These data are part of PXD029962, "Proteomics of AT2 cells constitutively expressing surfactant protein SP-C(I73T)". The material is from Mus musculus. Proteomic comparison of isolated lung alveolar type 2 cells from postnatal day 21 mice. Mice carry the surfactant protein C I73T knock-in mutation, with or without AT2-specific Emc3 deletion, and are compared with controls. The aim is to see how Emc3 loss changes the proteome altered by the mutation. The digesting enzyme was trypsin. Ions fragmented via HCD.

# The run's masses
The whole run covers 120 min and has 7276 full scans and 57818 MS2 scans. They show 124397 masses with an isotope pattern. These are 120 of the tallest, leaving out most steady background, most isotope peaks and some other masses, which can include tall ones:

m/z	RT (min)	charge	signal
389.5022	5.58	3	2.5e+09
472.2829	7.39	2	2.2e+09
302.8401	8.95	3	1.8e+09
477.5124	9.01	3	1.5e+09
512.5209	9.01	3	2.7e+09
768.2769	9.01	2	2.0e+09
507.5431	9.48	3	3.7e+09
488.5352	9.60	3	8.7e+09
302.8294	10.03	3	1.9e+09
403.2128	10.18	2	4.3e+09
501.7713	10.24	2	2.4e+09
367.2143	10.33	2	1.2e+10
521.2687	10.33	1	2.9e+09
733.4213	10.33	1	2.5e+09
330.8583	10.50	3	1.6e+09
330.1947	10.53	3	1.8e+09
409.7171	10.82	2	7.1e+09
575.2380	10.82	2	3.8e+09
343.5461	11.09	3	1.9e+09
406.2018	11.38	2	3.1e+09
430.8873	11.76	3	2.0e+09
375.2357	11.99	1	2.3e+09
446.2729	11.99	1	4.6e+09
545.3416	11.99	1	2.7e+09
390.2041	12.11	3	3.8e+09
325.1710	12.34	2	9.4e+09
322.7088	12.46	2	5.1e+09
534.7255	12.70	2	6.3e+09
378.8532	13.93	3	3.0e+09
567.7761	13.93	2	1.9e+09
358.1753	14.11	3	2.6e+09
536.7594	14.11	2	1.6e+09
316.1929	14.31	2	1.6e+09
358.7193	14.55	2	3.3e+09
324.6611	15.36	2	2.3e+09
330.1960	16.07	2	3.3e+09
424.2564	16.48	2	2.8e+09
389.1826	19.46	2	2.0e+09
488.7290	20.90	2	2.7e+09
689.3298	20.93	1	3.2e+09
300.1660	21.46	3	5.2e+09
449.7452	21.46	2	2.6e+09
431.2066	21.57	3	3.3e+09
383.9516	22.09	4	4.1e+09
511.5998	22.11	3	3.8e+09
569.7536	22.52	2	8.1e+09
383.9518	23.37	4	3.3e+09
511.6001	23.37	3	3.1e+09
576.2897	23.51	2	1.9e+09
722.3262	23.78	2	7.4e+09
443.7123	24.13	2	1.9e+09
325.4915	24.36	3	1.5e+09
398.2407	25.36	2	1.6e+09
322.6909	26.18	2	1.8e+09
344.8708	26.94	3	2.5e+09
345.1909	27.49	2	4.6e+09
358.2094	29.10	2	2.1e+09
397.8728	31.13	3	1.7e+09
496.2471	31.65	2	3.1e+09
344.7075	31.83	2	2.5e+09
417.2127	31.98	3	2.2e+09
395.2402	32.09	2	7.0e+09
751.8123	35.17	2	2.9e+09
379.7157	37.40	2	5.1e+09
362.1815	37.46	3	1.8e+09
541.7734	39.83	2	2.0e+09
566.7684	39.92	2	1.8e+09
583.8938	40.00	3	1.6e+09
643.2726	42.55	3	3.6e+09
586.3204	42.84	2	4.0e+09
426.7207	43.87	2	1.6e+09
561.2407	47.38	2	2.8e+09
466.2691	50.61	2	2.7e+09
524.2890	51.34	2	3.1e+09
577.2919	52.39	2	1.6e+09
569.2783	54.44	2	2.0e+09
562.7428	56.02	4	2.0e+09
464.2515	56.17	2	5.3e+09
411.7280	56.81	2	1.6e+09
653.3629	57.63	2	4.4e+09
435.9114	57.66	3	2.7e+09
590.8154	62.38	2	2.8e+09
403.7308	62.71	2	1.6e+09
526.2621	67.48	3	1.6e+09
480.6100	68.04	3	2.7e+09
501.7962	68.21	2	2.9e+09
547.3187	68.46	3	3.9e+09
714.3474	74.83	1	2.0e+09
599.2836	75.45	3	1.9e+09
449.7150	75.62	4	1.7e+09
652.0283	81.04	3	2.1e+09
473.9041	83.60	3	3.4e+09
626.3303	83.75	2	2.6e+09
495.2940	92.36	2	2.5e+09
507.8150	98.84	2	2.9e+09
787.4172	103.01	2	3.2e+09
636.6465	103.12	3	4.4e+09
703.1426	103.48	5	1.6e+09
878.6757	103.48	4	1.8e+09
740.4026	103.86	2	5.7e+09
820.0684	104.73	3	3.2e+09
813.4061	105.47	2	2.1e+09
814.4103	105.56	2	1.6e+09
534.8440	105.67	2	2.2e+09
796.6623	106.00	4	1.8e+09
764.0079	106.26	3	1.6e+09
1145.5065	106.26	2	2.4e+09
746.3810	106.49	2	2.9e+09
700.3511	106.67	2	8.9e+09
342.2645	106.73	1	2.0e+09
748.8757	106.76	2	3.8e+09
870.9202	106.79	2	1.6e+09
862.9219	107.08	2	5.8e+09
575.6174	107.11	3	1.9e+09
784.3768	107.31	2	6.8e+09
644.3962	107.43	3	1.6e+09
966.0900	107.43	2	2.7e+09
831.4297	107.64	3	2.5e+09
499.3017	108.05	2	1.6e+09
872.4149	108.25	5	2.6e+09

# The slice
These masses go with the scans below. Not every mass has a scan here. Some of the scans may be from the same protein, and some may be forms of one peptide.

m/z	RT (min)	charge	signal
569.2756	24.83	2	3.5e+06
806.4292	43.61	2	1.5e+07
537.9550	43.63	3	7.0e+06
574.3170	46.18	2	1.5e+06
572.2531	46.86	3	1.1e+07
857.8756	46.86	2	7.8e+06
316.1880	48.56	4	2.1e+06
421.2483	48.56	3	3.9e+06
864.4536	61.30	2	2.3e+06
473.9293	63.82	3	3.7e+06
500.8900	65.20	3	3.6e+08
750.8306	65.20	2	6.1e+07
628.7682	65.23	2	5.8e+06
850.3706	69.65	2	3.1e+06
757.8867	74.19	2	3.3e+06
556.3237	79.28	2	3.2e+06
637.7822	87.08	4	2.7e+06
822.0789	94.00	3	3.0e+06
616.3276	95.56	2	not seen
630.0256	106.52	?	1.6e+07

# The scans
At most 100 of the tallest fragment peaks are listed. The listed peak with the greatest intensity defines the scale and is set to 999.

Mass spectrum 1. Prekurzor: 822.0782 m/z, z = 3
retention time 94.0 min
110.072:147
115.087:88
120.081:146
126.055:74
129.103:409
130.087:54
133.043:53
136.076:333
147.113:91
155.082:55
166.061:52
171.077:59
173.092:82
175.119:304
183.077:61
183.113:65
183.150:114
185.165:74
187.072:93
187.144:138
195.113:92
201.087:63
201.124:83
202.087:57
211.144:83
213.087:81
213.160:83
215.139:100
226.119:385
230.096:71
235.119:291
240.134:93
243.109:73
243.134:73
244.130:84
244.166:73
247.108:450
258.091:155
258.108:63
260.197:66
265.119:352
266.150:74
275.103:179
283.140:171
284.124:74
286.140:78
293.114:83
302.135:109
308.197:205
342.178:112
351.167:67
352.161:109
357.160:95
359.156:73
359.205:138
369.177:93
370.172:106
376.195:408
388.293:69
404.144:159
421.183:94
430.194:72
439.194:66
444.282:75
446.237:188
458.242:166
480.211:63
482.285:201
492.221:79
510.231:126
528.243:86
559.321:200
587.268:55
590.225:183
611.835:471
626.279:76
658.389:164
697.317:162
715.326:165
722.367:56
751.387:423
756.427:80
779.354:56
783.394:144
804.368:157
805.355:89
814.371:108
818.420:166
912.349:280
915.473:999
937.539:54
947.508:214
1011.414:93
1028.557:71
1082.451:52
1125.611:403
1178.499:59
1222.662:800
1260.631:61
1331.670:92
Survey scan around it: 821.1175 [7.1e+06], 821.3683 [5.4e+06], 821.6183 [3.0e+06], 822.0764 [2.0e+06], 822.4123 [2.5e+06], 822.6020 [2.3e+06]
What it could be: {"EGVTEAGAPQGSSAPPLPC[+57.0215]VLSPSR": "99%"}
Protein: Arfaptin-1 (Arfip1, G5E8V9)
Marked peaks: 133.043 C(cam) immonium | 175.119 y1 | 187.072 b2 | 226.119 internal GAP | 258.108 internal EAG | 266.150 internal APP | 283.140 internal PQG | 284.124 internal TEA-H2O | 286.140 b3 | 302.135 internal TEA | 308.197 internal PPL | 342.178 y3-NH3 | 357.160 internal PC[+57.0215]V | 359.156 internal TEAG | 359.205 y3 | 369.177 b4-H2O | 370.172 internal PQGS | 446.237 y4 | 458.242 y8(2+) | 528.243 internal PQGSSA | 559.321 y5 | 587.268 b6 | 611.835 y11(2+) | 626.279 b7-H2O | 658.389 y6 | 697.317 b8-H2O | 715.326 b8 | 818.420 y7 | 915.473 y8 | 1028.557 y9 | 1125.611 y10 | 1222.662 y11
Another precursor seems to contribute: EYEATLEEC[+57.0215]C[+57.0215]AKDDPHAC[+57.0215]YSTVFDKLK [z=4] - 147.113 y1 | 260.197 y2 | 293.114 b2 | 388.293 y3 | 937.539 y8 | 1260.631 y10 | 1331.670 y11

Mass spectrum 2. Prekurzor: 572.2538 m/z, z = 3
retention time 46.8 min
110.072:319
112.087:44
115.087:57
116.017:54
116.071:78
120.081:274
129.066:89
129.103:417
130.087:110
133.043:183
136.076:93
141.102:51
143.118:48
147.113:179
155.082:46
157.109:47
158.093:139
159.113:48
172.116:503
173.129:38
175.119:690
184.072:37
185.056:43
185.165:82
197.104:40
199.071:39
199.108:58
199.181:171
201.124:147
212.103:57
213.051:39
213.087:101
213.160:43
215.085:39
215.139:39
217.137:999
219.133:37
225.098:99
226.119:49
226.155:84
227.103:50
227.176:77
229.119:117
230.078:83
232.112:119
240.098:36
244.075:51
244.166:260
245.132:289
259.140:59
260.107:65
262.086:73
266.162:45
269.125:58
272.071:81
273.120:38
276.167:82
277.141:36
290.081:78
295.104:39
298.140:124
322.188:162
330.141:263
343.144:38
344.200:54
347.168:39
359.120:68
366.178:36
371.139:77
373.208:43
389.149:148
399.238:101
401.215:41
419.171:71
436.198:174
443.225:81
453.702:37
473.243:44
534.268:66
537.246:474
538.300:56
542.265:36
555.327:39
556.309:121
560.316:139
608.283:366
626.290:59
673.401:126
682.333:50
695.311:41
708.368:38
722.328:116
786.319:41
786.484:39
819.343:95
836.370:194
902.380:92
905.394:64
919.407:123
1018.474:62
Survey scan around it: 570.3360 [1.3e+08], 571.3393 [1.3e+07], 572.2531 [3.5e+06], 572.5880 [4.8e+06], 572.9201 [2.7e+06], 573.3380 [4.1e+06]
What it could be: {"MIVEC[+57.0215]VM[+15.9949]NNATC[+57.0215]TR": "99%"}
Protein: Fatty acid-binding protein 5 (Fabp5, Q05816)
Marked peaks: 112.087 R-NH3 immonium | 133.043 C(cam) immonium | 157.109 y1-H2O | 158.093 y1-NH3 | 175.119 y1 | 217.137 a2 | 245.132 b2 | 259.140 y2-NH3 | 269.125 y4(2+) | 276.167 y2 | 344.200 b3 | 371.139 internal VEC[+57.0215]-H2O | 389.149 internal VEC[+57.0215] | 419.171 y3-NH3 | 436.198 y3 | 473.243 b4 | 537.246 y4 | 608.283 y5 | 722.328 y6 | 819.343 y7-NH3 | 836.370 y7 | 919.407 y8-CH4SO | 1018.474 y9-CH4SO

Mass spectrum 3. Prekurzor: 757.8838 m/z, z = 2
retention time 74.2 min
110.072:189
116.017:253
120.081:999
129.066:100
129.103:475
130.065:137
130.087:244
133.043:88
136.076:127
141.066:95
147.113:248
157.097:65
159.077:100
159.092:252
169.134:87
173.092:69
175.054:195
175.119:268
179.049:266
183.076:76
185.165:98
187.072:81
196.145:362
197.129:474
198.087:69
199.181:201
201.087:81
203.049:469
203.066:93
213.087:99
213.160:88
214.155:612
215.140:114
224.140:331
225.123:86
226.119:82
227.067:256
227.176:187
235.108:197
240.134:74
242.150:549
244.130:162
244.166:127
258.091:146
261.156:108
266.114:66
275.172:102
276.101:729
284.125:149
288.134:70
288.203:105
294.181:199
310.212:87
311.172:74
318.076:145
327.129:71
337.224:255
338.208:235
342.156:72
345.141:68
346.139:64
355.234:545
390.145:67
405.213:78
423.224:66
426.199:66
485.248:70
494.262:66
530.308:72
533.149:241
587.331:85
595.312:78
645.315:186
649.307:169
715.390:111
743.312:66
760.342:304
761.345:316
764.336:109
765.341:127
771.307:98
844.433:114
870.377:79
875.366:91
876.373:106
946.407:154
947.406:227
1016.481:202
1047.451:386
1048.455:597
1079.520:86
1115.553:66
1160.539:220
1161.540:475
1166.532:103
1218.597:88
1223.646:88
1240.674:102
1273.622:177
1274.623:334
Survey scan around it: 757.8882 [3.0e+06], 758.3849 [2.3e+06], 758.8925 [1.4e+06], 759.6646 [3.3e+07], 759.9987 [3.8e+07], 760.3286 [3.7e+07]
What it could be: {"QLLLTADDRVNPC[+57.0215]": "99%"}
Protein: Fructose-bisphosphate aldolase A (Aldoa, P05064)
Marked peaks: 133.043 C(cam) immonium | 179.049 y1 | 214.155 a2 | 224.140 b2-H2O | 225.123 b2-NH3 | 242.150 b2 | 258.091 y2-H2O | 276.101 y2 | 311.172 internal VNP | 337.224 b3-H2O | 338.208 b3-NH3 | 355.234 b3 | 390.145 y3 | 485.248 internal DRVN | 645.315 y5 | 743.312 y6-NH3 | 760.342 y6 | 875.366 y7 | 946.407 y8 | 1047.451 y9 | 1160.539 y10 | 1273.622 y11

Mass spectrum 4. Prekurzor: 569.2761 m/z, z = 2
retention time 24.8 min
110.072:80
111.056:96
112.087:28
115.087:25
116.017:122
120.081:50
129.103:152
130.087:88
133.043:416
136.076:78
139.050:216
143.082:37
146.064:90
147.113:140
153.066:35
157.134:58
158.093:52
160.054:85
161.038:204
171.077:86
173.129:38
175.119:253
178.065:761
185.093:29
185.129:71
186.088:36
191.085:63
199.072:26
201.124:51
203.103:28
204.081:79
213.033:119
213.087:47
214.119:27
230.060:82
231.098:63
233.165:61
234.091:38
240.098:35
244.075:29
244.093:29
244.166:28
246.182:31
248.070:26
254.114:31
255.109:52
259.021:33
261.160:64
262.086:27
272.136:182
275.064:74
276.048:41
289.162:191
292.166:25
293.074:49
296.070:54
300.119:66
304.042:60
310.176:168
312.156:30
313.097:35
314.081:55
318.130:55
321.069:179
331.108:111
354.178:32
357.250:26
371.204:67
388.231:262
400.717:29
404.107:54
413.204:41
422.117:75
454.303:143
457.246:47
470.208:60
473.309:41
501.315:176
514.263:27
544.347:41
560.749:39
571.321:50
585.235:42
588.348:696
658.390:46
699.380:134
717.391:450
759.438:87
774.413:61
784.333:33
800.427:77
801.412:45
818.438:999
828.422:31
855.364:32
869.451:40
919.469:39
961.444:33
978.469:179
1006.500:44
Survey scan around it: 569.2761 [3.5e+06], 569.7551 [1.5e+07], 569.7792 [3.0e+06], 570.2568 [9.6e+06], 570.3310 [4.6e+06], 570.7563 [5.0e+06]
What it could be: {"MSC[+57.0215]TNANLVK": "90%"}
Protein: Complement C5 (C5, P06684)
Marked peaks: 129.103 y1-H2O | 130.087 y1-NH3 | 133.043 C(cam) immonium | 147.113 y1 | 191.085 a2 | 246.182 y2 | 473.309 y4 | 544.347 y5 | 658.390 y6 | 759.438 y7 | 919.469 y8 | 1006.500 y9
Another precursor seems to contribute: C[+57.0215]C[+57.0215]TESLVNR [z=2] - 175.119 y1 | 289.162 y2 | 321.069 b2 | 388.231 y3 | 422.117 b3 | 501.315 y4 | 588.348 y5 | 717.391 y6 | 818.438 y7 | 978.469 y8

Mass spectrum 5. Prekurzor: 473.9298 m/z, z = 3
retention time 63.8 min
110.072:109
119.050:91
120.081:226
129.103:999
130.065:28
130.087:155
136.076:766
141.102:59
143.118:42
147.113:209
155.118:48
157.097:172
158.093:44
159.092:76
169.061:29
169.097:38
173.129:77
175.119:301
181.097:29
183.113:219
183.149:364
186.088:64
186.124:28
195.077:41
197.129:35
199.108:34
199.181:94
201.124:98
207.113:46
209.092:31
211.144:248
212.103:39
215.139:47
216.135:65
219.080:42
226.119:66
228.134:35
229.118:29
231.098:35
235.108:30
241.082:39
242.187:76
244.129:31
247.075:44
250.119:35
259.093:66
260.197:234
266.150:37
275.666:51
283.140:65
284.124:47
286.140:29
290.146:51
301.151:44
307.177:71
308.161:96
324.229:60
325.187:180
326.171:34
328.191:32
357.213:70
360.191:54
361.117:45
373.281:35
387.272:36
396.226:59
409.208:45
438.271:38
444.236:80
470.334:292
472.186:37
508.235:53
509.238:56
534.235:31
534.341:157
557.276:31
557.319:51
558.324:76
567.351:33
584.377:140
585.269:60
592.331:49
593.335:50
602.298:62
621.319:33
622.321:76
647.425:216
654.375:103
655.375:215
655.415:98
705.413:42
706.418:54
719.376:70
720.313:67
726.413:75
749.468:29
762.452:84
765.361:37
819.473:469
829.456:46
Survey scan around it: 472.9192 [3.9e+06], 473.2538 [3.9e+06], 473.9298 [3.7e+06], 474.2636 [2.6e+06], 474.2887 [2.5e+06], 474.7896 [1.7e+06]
What it could be: {"LKDMNYANPIIK": "99%"}
Protein: Complement C5 (C5, P06684)
Marked peaks: 129.103 y1-H2O | 130.087 y1-NH3 | 136.076 Y immonium | 147.113 y1 | 242.187 b2 | 260.197 y2 | 283.140 internal ANP | 324.229 internal PII | 325.187 internal NPI | 357.213 b3 | 361.117 internal DMN | 373.281 y3 | 396.226 internal ANPI | 438.271 internal NPII | 470.334 y4 | 567.351 y5-NH3 | 584.377 y5 | 585.269 b5-NH3 | 602.298 b5 | 655.415 y6 | 765.361 b6
Another precursor seems to contribute: KGDIFLVR [z=2] - 175.119 y1 | 186.124 b2 | 301.151 b3 | 387.272 y3 | 534.341 y4 | 647.425 y5 | 762.452 y6 | 819.473 y7

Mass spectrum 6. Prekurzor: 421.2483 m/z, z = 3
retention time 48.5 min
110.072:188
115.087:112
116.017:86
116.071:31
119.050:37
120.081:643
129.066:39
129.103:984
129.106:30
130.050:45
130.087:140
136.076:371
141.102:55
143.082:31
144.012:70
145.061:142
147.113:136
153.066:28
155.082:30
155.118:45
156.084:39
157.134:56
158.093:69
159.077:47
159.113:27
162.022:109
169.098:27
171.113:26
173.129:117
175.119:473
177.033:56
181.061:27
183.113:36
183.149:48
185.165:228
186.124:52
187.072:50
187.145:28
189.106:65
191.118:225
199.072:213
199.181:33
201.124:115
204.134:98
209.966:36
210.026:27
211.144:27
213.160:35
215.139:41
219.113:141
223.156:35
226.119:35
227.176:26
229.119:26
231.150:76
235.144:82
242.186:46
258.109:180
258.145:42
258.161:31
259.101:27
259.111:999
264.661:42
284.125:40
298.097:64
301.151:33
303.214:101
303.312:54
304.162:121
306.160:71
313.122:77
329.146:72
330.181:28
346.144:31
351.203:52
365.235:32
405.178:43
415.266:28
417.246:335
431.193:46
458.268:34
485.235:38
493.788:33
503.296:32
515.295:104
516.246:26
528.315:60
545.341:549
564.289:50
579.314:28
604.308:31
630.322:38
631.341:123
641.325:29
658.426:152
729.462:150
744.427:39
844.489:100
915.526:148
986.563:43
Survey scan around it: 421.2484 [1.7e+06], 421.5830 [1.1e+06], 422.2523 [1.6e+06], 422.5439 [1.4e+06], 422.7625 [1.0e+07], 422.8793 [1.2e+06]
What it could be: {"KFAADAIKLER": "99%"}
Protein: Transaldolase (Taldo1, Q93092)
Marked peaks: 120.081 F immonium | 158.093 y1-NH3 | 175.119 y1 | 258.109 internal AAD | 258.161 b2-H2O | 264.661 y4-NH3(2+) | 304.162 y2 | 329.146 internal AADA | 330.181 b3-NH3 | 365.235 y6(2+) | 405.178 internal FAAD | 417.246 y3 | 458.268 y8(2+) | 493.788 y9(2+) | 516.246 b5-NH3 | 528.315 y4-NH3 | 545.341 y4 | 604.308 b6 | 658.426 y5 | 729.462 y6 | 844.489 y7 | 915.526 y8 | 986.563 y9

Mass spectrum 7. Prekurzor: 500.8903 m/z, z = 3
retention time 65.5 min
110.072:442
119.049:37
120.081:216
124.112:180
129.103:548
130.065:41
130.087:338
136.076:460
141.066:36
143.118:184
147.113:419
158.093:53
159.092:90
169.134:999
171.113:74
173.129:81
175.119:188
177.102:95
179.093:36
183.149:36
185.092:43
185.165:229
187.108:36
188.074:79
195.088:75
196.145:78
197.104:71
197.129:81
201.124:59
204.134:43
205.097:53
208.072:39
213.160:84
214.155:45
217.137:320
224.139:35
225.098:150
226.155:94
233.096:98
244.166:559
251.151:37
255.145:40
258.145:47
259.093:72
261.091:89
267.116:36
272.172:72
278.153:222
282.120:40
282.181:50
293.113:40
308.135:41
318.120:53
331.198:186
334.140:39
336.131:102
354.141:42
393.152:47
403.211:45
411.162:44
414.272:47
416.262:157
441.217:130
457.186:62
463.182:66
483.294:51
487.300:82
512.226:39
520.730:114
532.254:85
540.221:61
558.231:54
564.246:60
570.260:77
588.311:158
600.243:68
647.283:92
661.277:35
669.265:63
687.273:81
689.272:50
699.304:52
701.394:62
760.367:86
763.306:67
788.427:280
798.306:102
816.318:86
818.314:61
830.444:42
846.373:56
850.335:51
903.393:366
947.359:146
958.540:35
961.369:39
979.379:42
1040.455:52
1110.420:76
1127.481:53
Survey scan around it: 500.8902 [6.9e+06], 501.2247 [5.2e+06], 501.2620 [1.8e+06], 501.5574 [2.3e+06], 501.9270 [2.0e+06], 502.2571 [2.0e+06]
What it could be: {"LMESHGFEEYMK": "99%"}
Protein: Fatty acid-binding protein 5 (Fabp5, Q05816)
Marked peaks: 110.072 H immonium | 120.081 F immonium | 129.103 y1-H2O | 130.087 y1-NH3 | 136.076 Y immonium | 147.113 y1 | 217.137 a2 | 278.153 y2 | 282.120 internal SHG | 334.140 internal GFE | 336.131 internal ESH-H2O | 354.141 internal ESH | 411.162 internal ESHG | 441.217 y3 | 463.182 internal GFEE | 520.730 y8(2+) | 564.246 y9(2+) | 570.260 y4 | 699.304 y5 | 846.373 y6 | 903.393 y7 | 1040.455 y8 | 1127.481 y9
Another precursor seems to contribute: VLSIGDGIAR [z=2] - 175.119 y1 | 213.160 b2 | 416.262 y4 | 588.311 y6 | 701.394 y7 | 788.427 y8

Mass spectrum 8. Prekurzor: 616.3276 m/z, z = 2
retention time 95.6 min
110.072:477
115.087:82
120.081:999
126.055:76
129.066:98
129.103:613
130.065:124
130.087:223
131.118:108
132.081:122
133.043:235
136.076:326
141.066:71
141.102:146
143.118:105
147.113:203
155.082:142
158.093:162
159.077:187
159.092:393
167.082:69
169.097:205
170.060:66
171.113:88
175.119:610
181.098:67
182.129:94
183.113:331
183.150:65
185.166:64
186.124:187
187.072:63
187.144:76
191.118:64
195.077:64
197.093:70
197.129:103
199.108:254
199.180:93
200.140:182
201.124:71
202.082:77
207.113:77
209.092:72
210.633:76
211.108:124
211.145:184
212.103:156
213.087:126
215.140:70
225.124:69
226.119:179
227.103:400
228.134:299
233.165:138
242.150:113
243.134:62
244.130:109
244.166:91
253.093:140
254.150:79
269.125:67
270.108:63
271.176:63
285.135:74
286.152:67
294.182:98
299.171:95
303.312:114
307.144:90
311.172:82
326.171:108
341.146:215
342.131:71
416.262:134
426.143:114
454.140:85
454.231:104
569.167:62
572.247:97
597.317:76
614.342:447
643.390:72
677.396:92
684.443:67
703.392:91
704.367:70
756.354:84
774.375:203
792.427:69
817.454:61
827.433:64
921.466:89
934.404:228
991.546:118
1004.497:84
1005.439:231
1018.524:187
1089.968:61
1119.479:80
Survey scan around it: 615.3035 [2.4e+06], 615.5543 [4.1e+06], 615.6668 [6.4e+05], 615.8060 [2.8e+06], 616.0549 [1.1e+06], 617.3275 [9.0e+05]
What it could be: {"VNPEDLEFIR": "60%", "anything else": "40%"}
Protein: TBC1 domain family member 25 (Tbc1d25, A1A5B6), if the peptide is right
Marked peaks: 120.081 F immonium | 158.093 y1-NH3 | 175.119 y1 | 186.124 a2 | 197.093 b2-NH3 | 271.176 y2-NH3 | 311.172 b3 | 677.396 y5 | 792.427 y6 | 921.466 y7 | 1018.524 y8

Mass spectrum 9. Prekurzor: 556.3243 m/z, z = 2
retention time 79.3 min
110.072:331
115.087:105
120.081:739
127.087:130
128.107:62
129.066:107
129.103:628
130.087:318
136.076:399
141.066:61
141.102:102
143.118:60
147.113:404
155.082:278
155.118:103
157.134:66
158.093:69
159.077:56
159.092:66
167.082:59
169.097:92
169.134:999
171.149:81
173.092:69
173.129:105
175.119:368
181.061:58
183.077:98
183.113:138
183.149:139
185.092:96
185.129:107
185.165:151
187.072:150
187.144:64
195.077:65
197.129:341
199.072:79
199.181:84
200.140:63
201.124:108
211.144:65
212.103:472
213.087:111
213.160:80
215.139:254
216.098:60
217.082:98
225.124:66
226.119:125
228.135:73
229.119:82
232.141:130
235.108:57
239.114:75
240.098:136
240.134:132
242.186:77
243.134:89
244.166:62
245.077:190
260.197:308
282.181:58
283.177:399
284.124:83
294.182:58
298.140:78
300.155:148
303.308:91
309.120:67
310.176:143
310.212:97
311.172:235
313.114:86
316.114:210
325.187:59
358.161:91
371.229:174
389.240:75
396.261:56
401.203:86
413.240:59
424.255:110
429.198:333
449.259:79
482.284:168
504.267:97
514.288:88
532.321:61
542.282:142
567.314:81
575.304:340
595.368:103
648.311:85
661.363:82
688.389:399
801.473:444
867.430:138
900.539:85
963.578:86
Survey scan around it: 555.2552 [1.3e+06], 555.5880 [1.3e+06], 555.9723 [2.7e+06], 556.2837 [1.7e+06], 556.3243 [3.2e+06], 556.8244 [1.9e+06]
What it could be: {"GGPVILADEIK": "99%"}
Protein: Arfaptin-1 (Arfip1, G5E8V9)
Marked peaks: 129.103 y1-H2O | 130.087 y1-NH3 | 147.113 y1 | 212.103 b3 | 242.186 y2-H2O | 260.197 y2 | 283.177 a4 | 300.155 internal LAD | 310.212 internal PVI | 311.172 b4 | 316.114 internal ADE | 358.161 internal DEI | 371.229 y3-H2O | 389.240 y3 | 396.261 a5 | 413.240 internal ILAD | 424.255 b5 | 429.198 internal LADE | 504.267 y4 | 575.304 y5 | 688.389 y6 | 801.473 y7 | 900.539 y8

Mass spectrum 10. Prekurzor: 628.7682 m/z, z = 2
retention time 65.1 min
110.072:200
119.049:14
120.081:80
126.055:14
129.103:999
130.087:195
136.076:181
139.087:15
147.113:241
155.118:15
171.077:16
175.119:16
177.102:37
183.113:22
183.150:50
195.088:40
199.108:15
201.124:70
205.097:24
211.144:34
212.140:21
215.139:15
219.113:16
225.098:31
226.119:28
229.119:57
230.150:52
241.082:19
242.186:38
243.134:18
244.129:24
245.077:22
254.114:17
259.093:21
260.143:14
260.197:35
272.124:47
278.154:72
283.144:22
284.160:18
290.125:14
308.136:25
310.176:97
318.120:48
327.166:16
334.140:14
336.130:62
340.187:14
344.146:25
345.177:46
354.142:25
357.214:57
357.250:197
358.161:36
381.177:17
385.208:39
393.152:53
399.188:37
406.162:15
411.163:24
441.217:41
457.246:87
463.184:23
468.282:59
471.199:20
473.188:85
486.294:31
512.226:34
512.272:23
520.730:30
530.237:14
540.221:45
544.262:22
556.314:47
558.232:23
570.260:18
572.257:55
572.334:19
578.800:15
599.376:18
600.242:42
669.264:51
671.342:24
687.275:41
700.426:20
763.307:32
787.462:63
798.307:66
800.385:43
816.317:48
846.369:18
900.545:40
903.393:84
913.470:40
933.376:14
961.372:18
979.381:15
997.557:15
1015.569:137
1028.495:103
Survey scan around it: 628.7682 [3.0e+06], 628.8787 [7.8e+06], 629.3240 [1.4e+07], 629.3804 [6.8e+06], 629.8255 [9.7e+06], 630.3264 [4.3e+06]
Compared with scan 7, the neutral mass is about 244.13 Da lighter. The two peak together, so the shorter may have broken off the longer in the ion source. Recurring here: scan 7's y1, y2, y3, y4, y6, y7 and y8(2+).
What it could be: {"ESHGFEEYMK": "99%"}
Protein: Fatty acid-binding protein 5 (Fabp5, Q05816)
Marked peaks: 110.072 H immonium | 120.081 F immonium | 129.103 y1-H2O | 130.087 y1-NH3 | 136.076 Y immonium | 147.113 y1 | 260.143 y2-H2O | 278.154 y2 | 334.140 internal GFE | 336.130 b3-H2O | 354.142 b3 | 393.152 b4-H2O | 406.162 internal FEE | 411.163 b4 | 441.217 y3 | 463.184 internal GFEE | 471.199 internal HGFE | 520.730 y8(2+) | 530.237 a5 | 540.221 b5-H2O | 558.232 b5 | 570.260 y4 | 669.264 b6-H2O | 687.275 b6 | 798.307 b7-H2O | 816.317 b7 | 846.369 y6 | 903.393 y7 | 961.372 b8-H2O | 979.381 b8

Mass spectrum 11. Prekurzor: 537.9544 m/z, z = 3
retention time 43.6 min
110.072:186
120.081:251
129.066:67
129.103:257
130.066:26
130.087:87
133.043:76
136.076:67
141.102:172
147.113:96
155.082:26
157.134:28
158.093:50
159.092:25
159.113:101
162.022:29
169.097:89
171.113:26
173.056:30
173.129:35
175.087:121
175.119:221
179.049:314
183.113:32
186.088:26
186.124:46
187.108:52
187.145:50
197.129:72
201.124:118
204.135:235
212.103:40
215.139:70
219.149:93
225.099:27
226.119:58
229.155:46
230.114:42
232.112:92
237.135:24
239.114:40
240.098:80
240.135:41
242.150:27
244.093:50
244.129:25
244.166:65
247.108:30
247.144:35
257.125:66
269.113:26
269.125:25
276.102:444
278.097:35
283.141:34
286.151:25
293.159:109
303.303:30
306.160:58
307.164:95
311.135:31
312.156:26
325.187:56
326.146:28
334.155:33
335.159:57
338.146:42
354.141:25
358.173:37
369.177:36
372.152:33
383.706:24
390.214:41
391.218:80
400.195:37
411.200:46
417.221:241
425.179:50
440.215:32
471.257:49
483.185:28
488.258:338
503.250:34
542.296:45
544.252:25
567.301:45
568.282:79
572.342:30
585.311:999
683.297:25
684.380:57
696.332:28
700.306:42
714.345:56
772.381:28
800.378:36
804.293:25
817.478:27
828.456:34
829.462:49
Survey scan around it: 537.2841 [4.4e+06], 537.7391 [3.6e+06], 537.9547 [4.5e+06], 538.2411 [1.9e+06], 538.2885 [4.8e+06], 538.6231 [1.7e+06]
What it could be: {"LTQQAGDLTVPAGGQR": "99%"}
Protein: Arfaptin-1 (Arfip1, G5E8V9)
Marked peaks: 158.093 y1-NH3 | 175.119 y1 | 186.088 internal AGG | 187.145 a2 | 197.129 b2-H2O | 215.139 b2 | 226.119 internal PAG | 244.093 internal AGD | 257.125 internal QAG | 283.141 internal PAGG | 286.151 y2-NH3 | 293.159 y6(2+) | 325.187 b3-H2O | 358.173 internal TQQ | 372.152 internal QAGD | 400.195 y4-NH3 | 411.200 internal PAGGQ | 417.221 y4 | 471.257 b4 | 488.258 y5 | 542.296 b5 | 568.282 y6-NH3 | 585.311 y6 | 684.380 y7 | 696.332 b7-H2O | 714.345 b7

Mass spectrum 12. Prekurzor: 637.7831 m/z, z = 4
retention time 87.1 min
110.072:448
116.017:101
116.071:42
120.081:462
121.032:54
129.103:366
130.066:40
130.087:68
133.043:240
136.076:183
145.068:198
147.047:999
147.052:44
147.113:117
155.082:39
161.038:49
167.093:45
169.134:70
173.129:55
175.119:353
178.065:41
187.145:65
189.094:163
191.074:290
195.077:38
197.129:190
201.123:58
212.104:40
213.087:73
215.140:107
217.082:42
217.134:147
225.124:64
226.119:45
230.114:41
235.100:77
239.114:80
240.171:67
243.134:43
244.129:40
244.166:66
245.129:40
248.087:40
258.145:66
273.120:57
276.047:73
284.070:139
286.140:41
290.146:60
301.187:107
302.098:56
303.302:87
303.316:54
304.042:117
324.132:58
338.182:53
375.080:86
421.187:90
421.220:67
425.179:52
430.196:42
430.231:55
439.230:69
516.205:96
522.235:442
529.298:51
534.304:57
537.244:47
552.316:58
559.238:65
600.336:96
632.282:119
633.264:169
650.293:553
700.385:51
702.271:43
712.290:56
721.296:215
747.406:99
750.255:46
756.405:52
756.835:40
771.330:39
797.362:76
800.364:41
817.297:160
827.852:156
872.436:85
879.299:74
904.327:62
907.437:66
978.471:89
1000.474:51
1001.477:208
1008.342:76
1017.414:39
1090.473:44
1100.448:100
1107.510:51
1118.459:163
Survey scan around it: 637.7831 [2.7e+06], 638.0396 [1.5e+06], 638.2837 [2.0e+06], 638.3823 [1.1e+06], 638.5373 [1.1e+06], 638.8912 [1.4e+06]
What it could be: {"ERDDGEDSLTHADVNPFQTMDR": "99%"}
Protein: Myeloid leukemia factor 1 (Mlf1, Q9QWV4)
Marked peaks: 110.072 H immonium | 120.081 F immonium | 175.119 y1 | 273.120 y2-NH3 | 286.140 internal ADV | 290.146 y2 | 302.098 internal DGE | 324.132 internal HAD | 421.187 y3 | 425.179 internal THAD | 439.230 internal SLTH | 516.205 b4 | 522.235 y4 | 632.282 y5-H2O | 633.264 y5-NH3 | 650.293 y5 | 702.271 b6 | 712.290 b13-H2O(2+) | 721.296 b13(2+) | 797.362 y6 | 817.297 b7 | 827.852 b15(2+) | 904.327 b8 | 1017.414 b9 | 1090.473 a10 | 1100.448 b10-H2O | 1118.459 b10

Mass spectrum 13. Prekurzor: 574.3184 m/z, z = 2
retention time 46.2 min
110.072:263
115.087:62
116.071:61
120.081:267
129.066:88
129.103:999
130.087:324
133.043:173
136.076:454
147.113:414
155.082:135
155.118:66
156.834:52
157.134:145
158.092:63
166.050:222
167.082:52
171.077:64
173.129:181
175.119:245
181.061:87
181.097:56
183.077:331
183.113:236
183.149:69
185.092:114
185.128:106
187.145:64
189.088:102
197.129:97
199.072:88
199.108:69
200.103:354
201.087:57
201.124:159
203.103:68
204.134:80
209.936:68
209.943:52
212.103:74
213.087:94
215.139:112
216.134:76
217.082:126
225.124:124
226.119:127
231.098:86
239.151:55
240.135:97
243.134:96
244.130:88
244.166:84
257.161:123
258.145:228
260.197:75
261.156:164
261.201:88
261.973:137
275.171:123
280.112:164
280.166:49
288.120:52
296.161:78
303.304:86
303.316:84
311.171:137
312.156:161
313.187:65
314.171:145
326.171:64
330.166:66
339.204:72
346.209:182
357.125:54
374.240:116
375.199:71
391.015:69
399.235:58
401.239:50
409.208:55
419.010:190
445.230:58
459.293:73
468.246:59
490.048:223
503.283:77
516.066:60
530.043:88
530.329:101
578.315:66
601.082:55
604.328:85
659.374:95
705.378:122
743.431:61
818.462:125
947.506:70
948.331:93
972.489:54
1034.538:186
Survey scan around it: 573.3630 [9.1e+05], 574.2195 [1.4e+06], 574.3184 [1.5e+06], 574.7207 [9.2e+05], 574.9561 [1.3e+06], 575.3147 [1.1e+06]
What it could be: {"ISELTTEINK": "99%"}
Protein: Intraflagellar transport protein 74 homolog (Ift74, Q8BKE9)
Marked peaks: 129.103 y1-H2O | 130.087 y1-NH3 | 147.113 y1 | 173.129 a2 | 183.113 b2-H2O | 201.124 b2 | 244.130 y2-NH3 | 261.156 y2 | 312.156 b3-H2O | 330.166 b3 | 374.240 y3 | 445.230 internal ELTT | 503.283 y4 | 604.328 y5 | 705.378 y6 | 818.462 y7 | 947.506 y8 | 1034.538 y9

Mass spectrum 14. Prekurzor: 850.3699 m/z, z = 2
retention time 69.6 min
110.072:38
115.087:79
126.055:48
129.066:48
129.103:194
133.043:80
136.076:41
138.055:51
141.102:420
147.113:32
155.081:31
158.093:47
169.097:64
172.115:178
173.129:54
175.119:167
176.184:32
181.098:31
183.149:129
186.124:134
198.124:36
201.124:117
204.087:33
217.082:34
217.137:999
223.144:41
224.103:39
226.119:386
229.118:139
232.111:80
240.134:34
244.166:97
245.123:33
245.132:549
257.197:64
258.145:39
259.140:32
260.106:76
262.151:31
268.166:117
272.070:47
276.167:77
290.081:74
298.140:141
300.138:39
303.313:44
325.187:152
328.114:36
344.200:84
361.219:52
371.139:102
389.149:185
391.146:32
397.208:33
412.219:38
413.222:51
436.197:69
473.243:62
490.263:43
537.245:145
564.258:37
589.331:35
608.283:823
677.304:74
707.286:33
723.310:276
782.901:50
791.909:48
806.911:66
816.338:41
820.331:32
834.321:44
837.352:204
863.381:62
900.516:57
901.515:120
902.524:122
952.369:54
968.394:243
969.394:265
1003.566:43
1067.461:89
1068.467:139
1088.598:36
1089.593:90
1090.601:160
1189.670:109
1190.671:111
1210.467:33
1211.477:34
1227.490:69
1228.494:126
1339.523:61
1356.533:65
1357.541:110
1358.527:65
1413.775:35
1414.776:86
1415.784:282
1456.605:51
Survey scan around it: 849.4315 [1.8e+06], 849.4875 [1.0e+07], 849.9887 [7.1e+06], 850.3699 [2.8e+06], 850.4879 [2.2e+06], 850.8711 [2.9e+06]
Relative to scan 2, this peptide measures about 15.01 Da lighter. The peaks in common include that scan's b2, b3, b4, y1, y2, y3, y4 and y5.
What it could be: {"MIVEC[+57.0215]VMNN[+0.9840]ATC[+57.0215]TR": "99%"}
Protein: Fatty acid-binding protein 5 (Fabp5, Q05816)
Marked peaks: 133.043 C(cam) immonium | 158.093 y1-NH3 | 175.119 y1 | 217.137 a2 | 245.132 b2 | 259.140 y2-NH3 | 276.167 y2 | 344.200 b3 | 371.139 internal VEC[+57.0215]-H2O | 389.149 internal VEC[+57.0215] | 391.146 internal C[+57.0215]VM | 436.197 y3 | 473.243 b4 | 537.245 y4 | 608.283 y5 | 723.310 y6 | 820.331 y7-NH3 | 837.352 y7 | 863.381 b7 | 968.394 y8 | 969.394 y8+i | 1067.461 y9 | 1210.467 y10-NH3 | 1211.477 y10-NH3+i | 1227.490 y10 | 1356.533 y11

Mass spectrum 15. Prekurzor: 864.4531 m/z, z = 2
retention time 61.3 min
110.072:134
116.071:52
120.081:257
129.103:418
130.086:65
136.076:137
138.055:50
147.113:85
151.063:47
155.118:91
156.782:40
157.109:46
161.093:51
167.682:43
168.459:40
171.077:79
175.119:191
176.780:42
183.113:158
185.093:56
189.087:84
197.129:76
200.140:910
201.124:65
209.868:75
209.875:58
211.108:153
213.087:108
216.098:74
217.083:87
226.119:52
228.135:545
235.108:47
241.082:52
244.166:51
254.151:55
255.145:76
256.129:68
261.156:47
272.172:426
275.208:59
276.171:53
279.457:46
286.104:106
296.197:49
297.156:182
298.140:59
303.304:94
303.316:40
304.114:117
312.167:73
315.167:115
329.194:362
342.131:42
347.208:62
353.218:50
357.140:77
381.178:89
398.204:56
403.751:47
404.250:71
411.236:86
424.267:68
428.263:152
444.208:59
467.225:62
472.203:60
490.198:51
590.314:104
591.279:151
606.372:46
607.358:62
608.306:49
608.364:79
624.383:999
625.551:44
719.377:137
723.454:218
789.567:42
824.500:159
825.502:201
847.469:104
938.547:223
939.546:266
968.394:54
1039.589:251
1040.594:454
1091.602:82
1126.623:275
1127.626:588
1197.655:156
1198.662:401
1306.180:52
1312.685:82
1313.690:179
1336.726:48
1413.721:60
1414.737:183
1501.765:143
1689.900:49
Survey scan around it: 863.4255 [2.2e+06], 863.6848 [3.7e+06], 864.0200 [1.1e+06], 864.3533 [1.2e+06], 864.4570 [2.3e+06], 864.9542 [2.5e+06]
What it could be: {"NLSTDASTNTVPVVGPR": "99%"}
Protein: La-related protein 4B (Larp4b, Q6A0A2)
Marked peaks: 157.109 y1-H2O | 161.093 internal ST-CO | 171.077 internal ST-H2O | 175.119 y1 | 183.113 internal LS-H2O | 189.087 internal ST | 197.129 internal VP | 200.140 a2 | 201.124 internal LS | 211.108 b2-NH3 | 216.098 internal TN | 217.083 internal TD | 228.135 b2 | 254.151 internal VGP | 255.145 y2-NH3 | 272.172 y2 | 286.104 internal STD-H2O | 296.197 internal VPV | 297.156 b3-H2O | 298.140 b3-NH3 | 304.114 internal STD | 312.167 y3-NH3 | 315.167 b3 | 329.194 y3 | 353.218 internal PVVG | 398.204 b4-H2O | 403.751 y8-H2O(2+) | 411.236 y4-NH3 | 428.263 y4 | 607.358 y6-NH3 | 624.383 y6 | 723.454 y7 | 824.500 y8 | 938.547 y9 | 939.546 y9+i | 1039.589 y10 | 1126.623 y11 | 1197.655 y12 | 1312.685 y13

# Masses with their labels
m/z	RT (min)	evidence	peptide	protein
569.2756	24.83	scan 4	MSC[+57.0215]TNANLVK	C5
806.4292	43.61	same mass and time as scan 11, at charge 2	LTQQAGDLTVPAGGQR	Arfip1
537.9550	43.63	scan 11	LTQQAGDLTVPAGGQR	Arfip1
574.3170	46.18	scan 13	ISELTTEINK	Ift74
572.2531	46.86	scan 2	MIVEC[+57.0215]VM[+15.9949]NNATC[+57.0215]TR	Fabp5
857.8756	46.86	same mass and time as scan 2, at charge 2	MIVEC[+57.0215]VM[+15.9949]NNATC[+57.0215]TR	Fabp5
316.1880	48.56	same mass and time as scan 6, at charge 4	KFAADAIKLER	Taldo1
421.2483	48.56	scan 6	KFAADAIKLER	Taldo1
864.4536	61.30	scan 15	NLSTDASTNTVPVVGPR	Larp4b
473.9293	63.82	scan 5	LKDMNYANPIIK	C5
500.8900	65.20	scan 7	LMESHGFEEYMK	Fabp5
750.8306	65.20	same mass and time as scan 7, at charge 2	LMESHGFEEYMK	Fabp5
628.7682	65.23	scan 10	ESHGFEEYMK	Fabp5
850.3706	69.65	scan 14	MIVEC[+57.0215]VMNN[+0.9840]ATC[+57.0215]TR	Fabp5
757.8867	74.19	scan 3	QLLLTADDRVNPC[+57.0215]	Aldoa
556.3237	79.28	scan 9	GGPVILADEIK	Arfip1
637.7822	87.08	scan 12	ERDDGEDSLTHADVNPFQTMDR	Mlf1
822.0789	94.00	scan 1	EGVTEAGAPQGSSAPPLPC[+57.0215]VLSPSR	Arfip1
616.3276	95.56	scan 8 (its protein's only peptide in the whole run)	VNPEDLEFIR (uncertain)	Tbc1d25, if the peptide is right (rests on one peptide)
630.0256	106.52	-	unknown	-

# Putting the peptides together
- Scans 1, 9 and 11: 3 peptides of Arfaptin-1 (Arfip1, G5E8V9). These scans cover residues 58-82, 88-103 and 108-118 of its 373 residues.
- Scans 2, 7, 10 and 14: 3 peptides of Fatty acid-binding protein 5 (Fabp5, Q05816). These scans cover residues 13-24 and 116-129 of its 135 residues.
- Scans 4 and 5: 2 peptides of Complement C5 (C5, P06684). These scans cover residues 1265-1276 and 1607-1616 of its 1680 residues.